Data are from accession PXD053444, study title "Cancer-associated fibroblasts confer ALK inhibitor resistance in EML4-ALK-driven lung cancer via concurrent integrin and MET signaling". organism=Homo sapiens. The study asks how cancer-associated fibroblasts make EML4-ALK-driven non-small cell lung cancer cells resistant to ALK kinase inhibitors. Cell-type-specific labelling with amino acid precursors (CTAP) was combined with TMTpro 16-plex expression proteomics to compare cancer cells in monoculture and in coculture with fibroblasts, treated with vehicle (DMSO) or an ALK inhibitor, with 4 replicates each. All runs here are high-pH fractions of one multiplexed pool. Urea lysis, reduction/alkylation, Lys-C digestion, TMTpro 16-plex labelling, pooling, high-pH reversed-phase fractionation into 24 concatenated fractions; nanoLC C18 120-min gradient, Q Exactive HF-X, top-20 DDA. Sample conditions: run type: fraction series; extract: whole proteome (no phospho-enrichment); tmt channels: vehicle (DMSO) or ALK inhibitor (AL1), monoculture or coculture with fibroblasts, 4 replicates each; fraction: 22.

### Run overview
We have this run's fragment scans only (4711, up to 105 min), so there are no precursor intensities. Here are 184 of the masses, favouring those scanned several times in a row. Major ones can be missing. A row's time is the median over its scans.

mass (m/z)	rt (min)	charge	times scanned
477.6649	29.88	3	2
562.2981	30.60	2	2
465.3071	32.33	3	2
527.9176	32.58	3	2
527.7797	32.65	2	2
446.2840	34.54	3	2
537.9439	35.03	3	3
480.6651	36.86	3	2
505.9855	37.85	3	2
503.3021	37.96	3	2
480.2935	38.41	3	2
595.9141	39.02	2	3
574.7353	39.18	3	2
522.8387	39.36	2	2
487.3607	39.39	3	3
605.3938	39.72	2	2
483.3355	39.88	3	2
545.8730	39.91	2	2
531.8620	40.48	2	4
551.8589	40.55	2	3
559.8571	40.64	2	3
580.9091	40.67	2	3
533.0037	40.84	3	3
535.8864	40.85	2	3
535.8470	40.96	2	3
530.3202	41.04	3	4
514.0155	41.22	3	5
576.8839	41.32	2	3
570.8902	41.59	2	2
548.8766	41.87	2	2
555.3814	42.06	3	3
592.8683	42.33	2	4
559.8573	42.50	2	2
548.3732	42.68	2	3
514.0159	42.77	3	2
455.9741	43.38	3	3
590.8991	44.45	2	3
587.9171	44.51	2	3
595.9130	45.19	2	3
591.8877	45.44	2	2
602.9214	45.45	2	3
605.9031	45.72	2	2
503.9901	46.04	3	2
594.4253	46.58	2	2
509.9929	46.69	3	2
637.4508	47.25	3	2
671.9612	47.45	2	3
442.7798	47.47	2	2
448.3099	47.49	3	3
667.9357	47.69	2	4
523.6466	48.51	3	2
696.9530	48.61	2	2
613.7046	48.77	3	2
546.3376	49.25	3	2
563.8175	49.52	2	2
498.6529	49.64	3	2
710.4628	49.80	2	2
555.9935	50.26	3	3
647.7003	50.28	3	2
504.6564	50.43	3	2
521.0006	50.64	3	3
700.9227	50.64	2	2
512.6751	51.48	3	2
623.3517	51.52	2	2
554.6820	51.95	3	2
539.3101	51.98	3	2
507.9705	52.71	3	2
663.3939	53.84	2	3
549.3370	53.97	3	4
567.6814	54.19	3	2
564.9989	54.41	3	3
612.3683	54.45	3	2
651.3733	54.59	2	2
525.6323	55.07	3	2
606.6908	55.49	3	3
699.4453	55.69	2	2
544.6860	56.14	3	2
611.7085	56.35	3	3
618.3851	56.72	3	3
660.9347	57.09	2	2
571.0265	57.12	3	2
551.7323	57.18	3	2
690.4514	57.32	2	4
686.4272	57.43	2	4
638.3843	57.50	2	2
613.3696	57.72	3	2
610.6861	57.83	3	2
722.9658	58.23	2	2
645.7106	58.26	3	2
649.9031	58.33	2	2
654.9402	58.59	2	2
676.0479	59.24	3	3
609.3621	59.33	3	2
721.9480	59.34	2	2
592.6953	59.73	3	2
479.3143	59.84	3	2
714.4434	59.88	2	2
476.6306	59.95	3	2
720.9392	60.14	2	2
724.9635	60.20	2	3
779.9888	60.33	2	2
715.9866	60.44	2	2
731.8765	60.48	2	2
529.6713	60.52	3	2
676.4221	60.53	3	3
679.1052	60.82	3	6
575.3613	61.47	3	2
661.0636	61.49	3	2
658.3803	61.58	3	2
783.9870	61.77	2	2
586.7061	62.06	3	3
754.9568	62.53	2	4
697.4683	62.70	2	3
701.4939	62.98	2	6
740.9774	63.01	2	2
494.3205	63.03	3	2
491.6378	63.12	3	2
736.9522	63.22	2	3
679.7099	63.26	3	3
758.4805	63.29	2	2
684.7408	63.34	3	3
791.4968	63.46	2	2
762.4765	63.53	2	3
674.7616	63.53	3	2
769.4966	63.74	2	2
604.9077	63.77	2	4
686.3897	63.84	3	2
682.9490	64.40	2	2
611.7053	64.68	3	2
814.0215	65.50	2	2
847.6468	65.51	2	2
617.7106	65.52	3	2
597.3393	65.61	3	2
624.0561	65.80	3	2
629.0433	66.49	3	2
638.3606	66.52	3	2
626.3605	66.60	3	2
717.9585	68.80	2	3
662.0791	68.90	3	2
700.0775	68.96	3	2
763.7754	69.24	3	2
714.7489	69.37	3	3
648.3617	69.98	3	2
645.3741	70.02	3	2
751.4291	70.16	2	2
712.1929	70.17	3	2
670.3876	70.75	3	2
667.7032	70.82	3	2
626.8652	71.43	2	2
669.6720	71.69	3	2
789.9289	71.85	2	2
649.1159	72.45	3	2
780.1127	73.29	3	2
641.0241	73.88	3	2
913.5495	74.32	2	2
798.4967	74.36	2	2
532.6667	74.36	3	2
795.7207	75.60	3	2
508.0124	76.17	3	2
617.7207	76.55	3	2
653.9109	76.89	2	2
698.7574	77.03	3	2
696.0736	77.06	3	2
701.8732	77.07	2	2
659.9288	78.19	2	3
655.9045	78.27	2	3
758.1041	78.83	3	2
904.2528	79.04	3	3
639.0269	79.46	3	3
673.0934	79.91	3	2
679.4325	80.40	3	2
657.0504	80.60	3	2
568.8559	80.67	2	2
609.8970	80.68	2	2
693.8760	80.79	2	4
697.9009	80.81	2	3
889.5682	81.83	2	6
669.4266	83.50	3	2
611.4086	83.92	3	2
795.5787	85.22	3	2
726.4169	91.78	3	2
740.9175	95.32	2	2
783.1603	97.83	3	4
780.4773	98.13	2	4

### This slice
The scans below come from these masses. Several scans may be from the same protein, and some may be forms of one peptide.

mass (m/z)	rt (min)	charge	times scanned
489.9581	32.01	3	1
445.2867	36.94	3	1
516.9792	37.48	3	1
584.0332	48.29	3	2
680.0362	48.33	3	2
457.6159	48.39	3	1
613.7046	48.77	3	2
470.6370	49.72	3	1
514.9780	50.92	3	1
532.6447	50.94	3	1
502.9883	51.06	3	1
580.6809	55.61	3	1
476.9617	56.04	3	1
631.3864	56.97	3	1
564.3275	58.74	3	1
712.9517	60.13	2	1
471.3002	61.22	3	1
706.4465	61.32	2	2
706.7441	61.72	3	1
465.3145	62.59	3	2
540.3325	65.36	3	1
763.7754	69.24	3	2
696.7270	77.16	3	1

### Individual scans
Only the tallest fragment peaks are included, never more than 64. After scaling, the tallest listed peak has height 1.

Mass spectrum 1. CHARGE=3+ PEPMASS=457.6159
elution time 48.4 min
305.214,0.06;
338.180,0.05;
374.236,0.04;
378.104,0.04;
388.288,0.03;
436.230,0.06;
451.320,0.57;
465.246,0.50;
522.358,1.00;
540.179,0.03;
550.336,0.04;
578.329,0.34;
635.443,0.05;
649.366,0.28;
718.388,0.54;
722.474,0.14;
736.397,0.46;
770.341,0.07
Rank 1: (tmtpro)-C(cam)LASIAK(tmtpro), very strong, 99%
From: Serotransferrin (TF, Q29443, Bos taurus), a common contaminant
Peaks accounted for: y1 451.320, y2 522.358, y3 635.443, y4 722.474, b1 465.246, b2 578.329, b3 649.366, b4 736.397, b4-H2O 718.388, a2 550.336, intact tag 305.214

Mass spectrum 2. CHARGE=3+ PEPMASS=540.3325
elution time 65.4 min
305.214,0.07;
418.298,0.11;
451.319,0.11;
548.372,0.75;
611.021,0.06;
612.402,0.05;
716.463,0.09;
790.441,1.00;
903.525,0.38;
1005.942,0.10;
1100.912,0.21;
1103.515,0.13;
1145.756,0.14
Rank 1: (tmtpro)-IWADIPAPK(tmtpro), very strong, 99%
From: Alpha-aminoadipic semialdehyde dehydrogenase (ALDH7A1, P49419)
Peaks accounted for: y1 451.319, y2 548.372, y4 716.463, b1 418.298, b4 790.441, b5 903.525, intact tag 305.214

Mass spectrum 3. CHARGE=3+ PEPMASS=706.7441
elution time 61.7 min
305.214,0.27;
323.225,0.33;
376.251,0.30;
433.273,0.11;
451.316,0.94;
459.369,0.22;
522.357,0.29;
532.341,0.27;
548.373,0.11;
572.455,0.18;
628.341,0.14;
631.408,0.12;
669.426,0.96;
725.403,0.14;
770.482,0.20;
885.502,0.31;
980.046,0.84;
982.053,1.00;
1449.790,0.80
Rank 1: (tmtpro)-AGVVRFLGETDFAK(tmtpro), very strong, 99%
From: CAP-Gly domain-containing linker protein 1 (CLIP1, P30622)
Peaks accounted for: y1 451.316, y2 522.357, y3 669.426, y5 885.502, b1 376.251, b2 433.273, b3 532.341, b4 631.408, b11 1449.790, b11 2+ 725.403, b5-NH3 770.482, intact tag 305.214

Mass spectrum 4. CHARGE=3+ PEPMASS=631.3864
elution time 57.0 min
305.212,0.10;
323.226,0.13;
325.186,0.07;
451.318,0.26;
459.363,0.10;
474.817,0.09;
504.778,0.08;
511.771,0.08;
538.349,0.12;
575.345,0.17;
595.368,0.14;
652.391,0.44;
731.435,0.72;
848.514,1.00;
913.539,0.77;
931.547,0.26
Rank 1: (tmtpro)-QAAGVISLPVGGSK(tmtpro), very strong, 99%
From: Putative RNA-binding protein 15B (RBM15B, Q8NDT2)
Peaks accounted for: y1 451.318, y2 538.349, y3 595.368, y4 652.391, y6 848.514, b3 575.345, b5 731.435, b7 931.547, b7-H2O 913.539, intact tag 305.212

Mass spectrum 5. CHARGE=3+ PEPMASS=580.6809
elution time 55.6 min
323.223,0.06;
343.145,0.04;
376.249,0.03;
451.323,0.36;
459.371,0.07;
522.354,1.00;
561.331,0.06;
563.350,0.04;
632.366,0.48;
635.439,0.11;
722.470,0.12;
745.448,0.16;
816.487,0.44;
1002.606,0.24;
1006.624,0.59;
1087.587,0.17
Rank 1: (tmtpro)-AQGAIAMASIAK(tmtpro), very strong, 99%
From: Proteasome adapter and scaffold protein ECM29 (ECPAS, Q5VYK3)
Peaks accounted for: y1 451.323, y2 522.354, y3 635.439, y4 722.470, b1 376.249, b3 561.331, b4 632.366, b5 745.448, b6 816.487, b9-H2O 1087.587

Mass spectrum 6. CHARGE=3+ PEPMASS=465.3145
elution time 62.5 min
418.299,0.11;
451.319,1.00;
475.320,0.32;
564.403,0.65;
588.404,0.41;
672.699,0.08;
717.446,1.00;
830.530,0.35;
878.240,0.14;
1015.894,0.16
Rank 1: (tmtpro)-IGIEIIK(tmtpro), very strong, 99%
From: 60 kDa heat shock protein, mitochondrial (HSPD1, P10809)
Peaks accounted for: y1 451.319, y2 564.403, b1 418.299, b2 475.320, b3 588.404, b4 717.446, b5 830.530

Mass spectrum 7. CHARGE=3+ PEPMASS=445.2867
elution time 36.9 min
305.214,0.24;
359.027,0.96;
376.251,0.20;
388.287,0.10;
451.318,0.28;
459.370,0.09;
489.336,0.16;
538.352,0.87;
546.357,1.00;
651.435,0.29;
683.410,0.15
Rank 1: (tmtpro)-AIGHLSK(tmtpro), very strong, 99%
From: Elongator complex protein 1 (ELP1, O95163)
Peaks accounted for: y1 451.318, y2 538.352, y3 651.435, b1 376.251, b2 489.336, b3 546.357, b4 683.410, intact tag 305.214

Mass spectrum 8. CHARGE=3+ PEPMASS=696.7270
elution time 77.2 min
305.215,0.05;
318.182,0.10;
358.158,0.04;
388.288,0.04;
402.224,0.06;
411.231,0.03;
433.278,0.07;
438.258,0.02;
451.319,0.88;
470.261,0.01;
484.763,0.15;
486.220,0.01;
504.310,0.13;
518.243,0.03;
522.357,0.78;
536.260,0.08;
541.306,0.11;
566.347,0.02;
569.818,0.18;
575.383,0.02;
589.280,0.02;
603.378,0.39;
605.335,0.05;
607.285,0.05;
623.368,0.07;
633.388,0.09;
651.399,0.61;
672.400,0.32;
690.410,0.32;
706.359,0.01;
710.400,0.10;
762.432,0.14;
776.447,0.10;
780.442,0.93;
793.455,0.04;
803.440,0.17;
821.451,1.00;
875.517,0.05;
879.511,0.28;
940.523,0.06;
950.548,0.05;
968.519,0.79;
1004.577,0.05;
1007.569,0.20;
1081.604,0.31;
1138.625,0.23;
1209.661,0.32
Rank 1: (tmtpro)-QAVSMFLGAVEEAK(tmtpro), very strong, 99%
From: Alpha-aminoadipic semialdehyde dehydrogenase (ALDH7A1, P49419)
Peaks accounted for: y1 451.319, y2 522.357, y3 651.399, y4 780.442, y5 879.511, y6 950.548, y7 1007.569, b2 504.310, b3 603.378, b4 690.410, b5 821.451, b6 968.519, b7 1081.604, b8 1138.625, b9 1209.661, y3-H2O 633.388, y4-H2O 762.432, b4-H2O 672.400, b5-H2O 803.440, a3 575.383, a5 793.455, a6 940.523, int FLG 318.182, int VEE 358.158, intact tag 305.215

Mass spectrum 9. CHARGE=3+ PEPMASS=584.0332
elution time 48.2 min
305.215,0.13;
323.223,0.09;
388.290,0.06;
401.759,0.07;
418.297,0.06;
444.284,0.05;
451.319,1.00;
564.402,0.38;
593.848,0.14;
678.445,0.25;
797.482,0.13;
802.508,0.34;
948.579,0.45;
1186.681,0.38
Rank 1: (tmtpro)-RILDAAGANLK(tmtpro), strong, 90%
From: Glyoxylate reductase/hydroxypyruvate reductase (GRHPR, Q9UBQ7)
Peaks accounted for: y1 451.319, y2 564.402, y3 678.445, y7 948.579, b4 802.508, b4 2+ 401.759, b9 1186.681, b9 2+ 593.848, intact tag 305.215

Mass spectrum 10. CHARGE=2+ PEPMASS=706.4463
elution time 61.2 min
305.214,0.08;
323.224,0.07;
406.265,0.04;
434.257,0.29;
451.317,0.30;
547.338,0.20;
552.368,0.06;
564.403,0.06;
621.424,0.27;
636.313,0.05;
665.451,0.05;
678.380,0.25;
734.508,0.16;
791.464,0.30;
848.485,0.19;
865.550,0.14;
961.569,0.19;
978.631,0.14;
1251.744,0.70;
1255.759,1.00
Rank 1: (tmtpro)-EIMLGLK(tmtpro), very strong, 99%
From: Glutamine--fructose-6-phosphate aminotransferase [isomerizing] 1 (GFPT1, Q06210)
Peaks accounted for: y1 451.317, y2 564.403, y3 621.424, y4 734.508, y5 865.550, y6 978.631, b1 434.257, b2 547.338, b3 678.380, b4 791.464, b5 848.485, b6 961.569, a1 406.265, intact tag 305.214

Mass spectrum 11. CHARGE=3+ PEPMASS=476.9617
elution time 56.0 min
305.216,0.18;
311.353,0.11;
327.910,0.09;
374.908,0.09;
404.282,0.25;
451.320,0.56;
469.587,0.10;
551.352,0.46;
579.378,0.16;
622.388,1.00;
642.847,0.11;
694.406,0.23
Rank 1: (tmtpro)-VFALDQK(tmtpro), very strong, 99%
From: Complement C4-A (C4A, P0C0L4) (or a close relative)
Peaks accounted for: y1 451.320, y2 579.378, y3 694.406, b1 404.282, b2 551.352, b3 622.388, intact tag 305.216

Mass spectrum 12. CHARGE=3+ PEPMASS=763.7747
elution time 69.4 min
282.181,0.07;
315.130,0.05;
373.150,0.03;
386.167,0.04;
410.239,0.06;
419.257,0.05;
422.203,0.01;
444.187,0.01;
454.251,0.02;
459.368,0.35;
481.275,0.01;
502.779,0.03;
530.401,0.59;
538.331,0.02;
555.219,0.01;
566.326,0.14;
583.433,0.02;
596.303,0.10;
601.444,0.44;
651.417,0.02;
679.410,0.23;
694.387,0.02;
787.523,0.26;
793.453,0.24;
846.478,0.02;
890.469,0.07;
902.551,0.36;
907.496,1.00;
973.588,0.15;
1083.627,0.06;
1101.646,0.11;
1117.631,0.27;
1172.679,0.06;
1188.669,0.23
Rank 1: unassigned

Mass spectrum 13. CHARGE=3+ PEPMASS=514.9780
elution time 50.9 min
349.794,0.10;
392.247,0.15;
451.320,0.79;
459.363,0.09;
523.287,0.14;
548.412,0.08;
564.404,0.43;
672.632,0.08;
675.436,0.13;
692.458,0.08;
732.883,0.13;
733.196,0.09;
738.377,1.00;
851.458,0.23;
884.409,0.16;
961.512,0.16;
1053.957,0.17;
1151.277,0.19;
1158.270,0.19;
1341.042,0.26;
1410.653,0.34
Rank 1: (tmtpro)-SMTNLQIK(tmtpro), very strong, 99%
From: ATP-dependent RNA helicase DDX19A (DDX19A, Q9NUU7)
Peaks accounted for: y1 451.320, y2 564.404, y3 692.458, b1 392.247, b2 523.287, b4 738.377, b5 851.458, y3-NH3 675.436, b6-H2O 961.512

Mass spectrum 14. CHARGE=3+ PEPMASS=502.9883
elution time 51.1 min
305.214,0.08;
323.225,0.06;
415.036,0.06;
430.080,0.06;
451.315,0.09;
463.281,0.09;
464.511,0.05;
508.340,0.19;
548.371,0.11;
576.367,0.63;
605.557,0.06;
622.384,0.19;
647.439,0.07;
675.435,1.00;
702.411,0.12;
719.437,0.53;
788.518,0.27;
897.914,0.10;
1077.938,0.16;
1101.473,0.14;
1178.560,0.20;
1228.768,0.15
Rank 1: (tmtpro)-TGIVLPNGK(tmtpro), very strong, 99%
From: Microtubule-associated protein 1A (MAP1A, P78559)
Peaks accounted for: y1 451.315, y2 508.340, y3 622.384, y4 719.437, b2 463.281, b3 576.367, b4 675.435, b5 788.518, y4-NH3 702.411, a3 548.371, a4 647.439, intact tag 305.214

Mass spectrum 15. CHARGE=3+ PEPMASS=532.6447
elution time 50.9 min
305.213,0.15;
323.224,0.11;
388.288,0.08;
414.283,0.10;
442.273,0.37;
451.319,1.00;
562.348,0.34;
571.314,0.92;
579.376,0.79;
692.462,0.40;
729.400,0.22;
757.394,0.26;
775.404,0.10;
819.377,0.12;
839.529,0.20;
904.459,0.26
Rank 1: (tmtpro)-HEWFLQK(tmtpro), very strong, 99%
From: Supervillin (SVIL, O95425)
Peaks accounted for: y1 451.319, y2 579.376, y3 692.462, y4 839.529, b1 442.273, b2 571.314, b3 757.394, b4 904.459, y2-NH3 562.348, a3 729.400, intact tag 305.213

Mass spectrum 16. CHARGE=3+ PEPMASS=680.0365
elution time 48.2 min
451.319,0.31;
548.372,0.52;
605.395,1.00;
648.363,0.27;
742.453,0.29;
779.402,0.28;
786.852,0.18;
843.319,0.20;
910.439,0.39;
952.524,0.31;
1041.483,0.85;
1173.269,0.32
Rank 1: (tmtpro)-AGTNMMMVGVHGPK(tmtpro), very strong, 99%
From: Filamin-C (FLNC, Q14315)
Peaks accounted for: y1 451.319, y2 548.372, y3 605.395, y4 742.453, b4 648.363, b5 779.402, b6 910.439, b7 1041.483

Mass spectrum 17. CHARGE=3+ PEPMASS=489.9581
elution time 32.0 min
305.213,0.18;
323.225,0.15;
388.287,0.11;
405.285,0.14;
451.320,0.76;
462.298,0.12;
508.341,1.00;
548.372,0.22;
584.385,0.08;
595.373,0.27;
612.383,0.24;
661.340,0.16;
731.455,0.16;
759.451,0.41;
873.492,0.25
Rank 1: LVTRAAFNSGK(tmtpro), very strong, 99%
From: Glyceraldehyde-3-phosphate dehydrogenase (GAPDH, P04406)
Peaks accounted for: y1 451.320, y2 508.341, y3 595.373, b6 612.383, b7 759.451, b8 873.492, a6 584.385, a7 731.455, intact tag 305.213

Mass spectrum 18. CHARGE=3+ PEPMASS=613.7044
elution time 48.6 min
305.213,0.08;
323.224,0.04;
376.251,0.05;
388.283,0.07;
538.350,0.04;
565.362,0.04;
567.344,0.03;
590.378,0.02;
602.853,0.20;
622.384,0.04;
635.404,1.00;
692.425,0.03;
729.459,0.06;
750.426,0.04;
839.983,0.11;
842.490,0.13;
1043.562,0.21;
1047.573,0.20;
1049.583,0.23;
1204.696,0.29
Rank 1: (tmtpro)-ATIRPVFDPSK(tmtpro), very strong, 99%
From: Filamin-C (FLNC, Q14315)
Peaks accounted for: y2 538.350, y3 635.404, y4 750.426, b1 376.251, b3 590.378, b8 1204.696, b8 2+ 602.853, b4-NH3 729.459, intact tag 305.213

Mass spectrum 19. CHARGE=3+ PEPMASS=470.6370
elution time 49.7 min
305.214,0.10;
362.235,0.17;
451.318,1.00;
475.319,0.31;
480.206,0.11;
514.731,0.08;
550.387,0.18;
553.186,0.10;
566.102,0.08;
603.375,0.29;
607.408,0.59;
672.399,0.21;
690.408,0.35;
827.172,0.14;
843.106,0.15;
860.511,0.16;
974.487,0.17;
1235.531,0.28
Rank 1: (tmtpro)-GIQSLGVK(tmtpro), very strong, 99%
From: Protein mono-ADP-ribosyltransferase PARP4 (PARP4, Q9UKK3)
Peaks accounted for: y1 451.318, y2 550.387, y3 607.408, b1 362.235, b2 475.319, b3 603.375, b4 690.408, b6 860.511, b4-H2O 672.399, intact tag 305.214

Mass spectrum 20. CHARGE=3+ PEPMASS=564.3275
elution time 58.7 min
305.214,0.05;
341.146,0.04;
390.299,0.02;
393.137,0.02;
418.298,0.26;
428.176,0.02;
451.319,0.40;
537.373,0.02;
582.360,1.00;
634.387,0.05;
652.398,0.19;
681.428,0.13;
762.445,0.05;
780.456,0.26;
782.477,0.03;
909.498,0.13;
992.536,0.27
Rank 1: (tmtpro)-LFSQETVMK(tmtpro), very strong, 99%
From: Adipocyte plasma membrane-associated protein (APMAP, Q9HDC9)
Peaks accounted for: y1 451.319, y2 582.360, y3 681.428, y4 782.477, b1 418.298, b3 652.398, b4 780.456, b5 909.498, b3-H2O 634.387, b4-H2O 762.445, b6-H2O 992.536, a1 390.299, a2 537.373, intact tag 305.214

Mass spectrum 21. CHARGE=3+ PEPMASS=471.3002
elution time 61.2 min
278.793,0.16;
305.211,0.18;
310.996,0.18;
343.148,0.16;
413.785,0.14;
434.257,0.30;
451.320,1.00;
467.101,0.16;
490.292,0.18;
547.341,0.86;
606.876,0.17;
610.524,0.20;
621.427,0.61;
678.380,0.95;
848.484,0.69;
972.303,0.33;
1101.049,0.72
Same neutral mass as scan 10, at another charge and at about the same time. The peaks in common include scan 10's b1, b2, b3, b5, y1 and y3.
Rank 1: (tmtpro)-EIMLGLK(tmtpro), very strong, 99%
From: Glutamine--fructose-6-phosphate aminotransferase [isomerizing] 1 (GFPT1, Q06210)
Peaks accounted for: y1 451.320, y3 621.427, b1 434.257, b2 547.341, b3 678.380, b5 848.484

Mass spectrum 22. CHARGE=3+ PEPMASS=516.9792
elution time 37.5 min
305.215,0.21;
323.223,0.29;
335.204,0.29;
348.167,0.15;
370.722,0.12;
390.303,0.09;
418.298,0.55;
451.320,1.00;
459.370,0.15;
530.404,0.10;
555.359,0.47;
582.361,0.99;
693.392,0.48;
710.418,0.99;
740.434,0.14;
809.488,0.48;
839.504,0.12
Rank 1: (tmtpro)-LHNAVQMK(tmtpro), very strong, 99%
From: Macoilin (MACO1, Q8N5G2)
Peaks accounted for: y1 451.320, y2 582.361, y3 710.418, y4 809.488, b1 418.298, b2 555.359, b3 2+ 335.204, b4 740.434, b4 2+ 370.722, b5 839.504, y3-NH3 693.392, a1 390.303, intact tag 305.215

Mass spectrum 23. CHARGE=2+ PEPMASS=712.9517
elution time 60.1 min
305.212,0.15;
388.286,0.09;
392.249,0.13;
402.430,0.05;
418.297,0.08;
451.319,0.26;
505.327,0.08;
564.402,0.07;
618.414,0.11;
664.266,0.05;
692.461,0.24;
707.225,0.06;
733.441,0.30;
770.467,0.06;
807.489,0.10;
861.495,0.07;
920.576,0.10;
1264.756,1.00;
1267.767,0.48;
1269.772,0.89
Rank 1: (tmtpro)-SLLDQLK(tmtpro), very strong, 99%
From: N-alpha-acetyltransferase 25, NatB auxiliary subunit (NAA25, Q14CX7)
Peaks accounted for: y1 451.319, y2 564.402, y3 692.461, y4 807.489, y5 920.576, b1 392.249, b2 505.327, b3 618.414, b4 733.441, b5 861.495, intact tag 305.212

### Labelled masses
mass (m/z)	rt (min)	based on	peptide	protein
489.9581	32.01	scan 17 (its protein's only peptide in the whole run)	LVTRAAFNSGK(tmtpro)	GAPDH (rests on one peptide)
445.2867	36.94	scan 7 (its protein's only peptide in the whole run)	(tmtpro)-AIGHLSK(tmtpro)	ELP1 (rests on one peptide)
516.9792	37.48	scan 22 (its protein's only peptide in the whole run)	(tmtpro)-LHNAVQMK(tmtpro)	MACO1 (rests on one peptide)
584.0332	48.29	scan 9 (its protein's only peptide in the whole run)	(tmtpro)-RILDAAGANLK(tmtpro)	GRHPR (rests on one peptide)
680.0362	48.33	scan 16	(tmtpro)-AGTNMMMVGVHGPK(tmtpro)	FLNC
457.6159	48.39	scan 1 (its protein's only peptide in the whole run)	(tmtpro)-C(cam)LASIAK(tmtpro)	TF of Bos taurus, a contaminant (rests on one peptide)
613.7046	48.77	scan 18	(tmtpro)-ATIRPVFDPSK(tmtpro)	FLNC
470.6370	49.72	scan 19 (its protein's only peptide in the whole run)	(tmtpro)-GIQSLGVK(tmtpro)	PARP4 (rests on one peptide)
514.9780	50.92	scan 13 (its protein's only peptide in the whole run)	(tmtpro)-SMTNLQIK(tmtpro)	DDX19A (rests on one peptide)
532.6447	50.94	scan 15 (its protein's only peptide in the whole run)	(tmtpro)-HEWFLQK(tmtpro)	SVIL (rests on one peptide)
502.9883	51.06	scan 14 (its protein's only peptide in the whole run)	(tmtpro)-TGIVLPNGK(tmtpro)	MAP1A (rests on one peptide)
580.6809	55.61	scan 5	(tmtpro)-AQGAIAMASIAK(tmtpro)	ECPAS
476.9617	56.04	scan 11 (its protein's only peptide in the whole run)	(tmtpro)-VFALDQK(tmtpro)	C4A (or a close relative) (rests on one peptide)
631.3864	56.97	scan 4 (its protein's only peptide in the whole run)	(tmtpro)-QAAGVISLPVGGSK(tmtpro)	RBM15B (rests on one peptide)
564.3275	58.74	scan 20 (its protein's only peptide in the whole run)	(tmtpro)-LFSQETVMK(tmtpro)	APMAP (rests on one peptide)
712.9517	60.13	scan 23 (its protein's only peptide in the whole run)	(tmtpro)-SLLDQLK(tmtpro)	NAA25 (rests on one peptide)
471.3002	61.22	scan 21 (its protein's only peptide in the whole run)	(tmtpro)-EIMLGLK(tmtpro)	GFPT1 (rests on one peptide)
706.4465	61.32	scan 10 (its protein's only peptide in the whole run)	(tmtpro)-EIMLGLK(tmtpro)	GFPT1 (rests on one peptide)
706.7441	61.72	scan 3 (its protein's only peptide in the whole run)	(tmtpro)-AGVVRFLGETDFAK(tmtpro)	CLIP1 (rests on one peptide)
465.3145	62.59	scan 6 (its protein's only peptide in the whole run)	(tmtpro)-IGIEIIK(tmtpro)	HSPD1 (rests on one peptide)
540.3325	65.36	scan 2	(tmtpro)-IWADIPAPK(tmtpro)	ALDH7A1
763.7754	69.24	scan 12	unknown	-
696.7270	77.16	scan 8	(tmtpro)-QAVSMFLGAVEEAK(tmtpro)	ALDH7A1

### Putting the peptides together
- Scans 2 and 8: 2 peptides of Alpha-aminoadipic semialdehyde dehydrogenase (ALDH7A1, P49419). These scans cover residues 101-109 and 376-389 of its 539 residues.
- Scans 16 and 18: 2 peptides of Filamin-C (FLNC, Q14315). These scans cover residues 1147-1157 and 2663-2676 of its 2725 residues.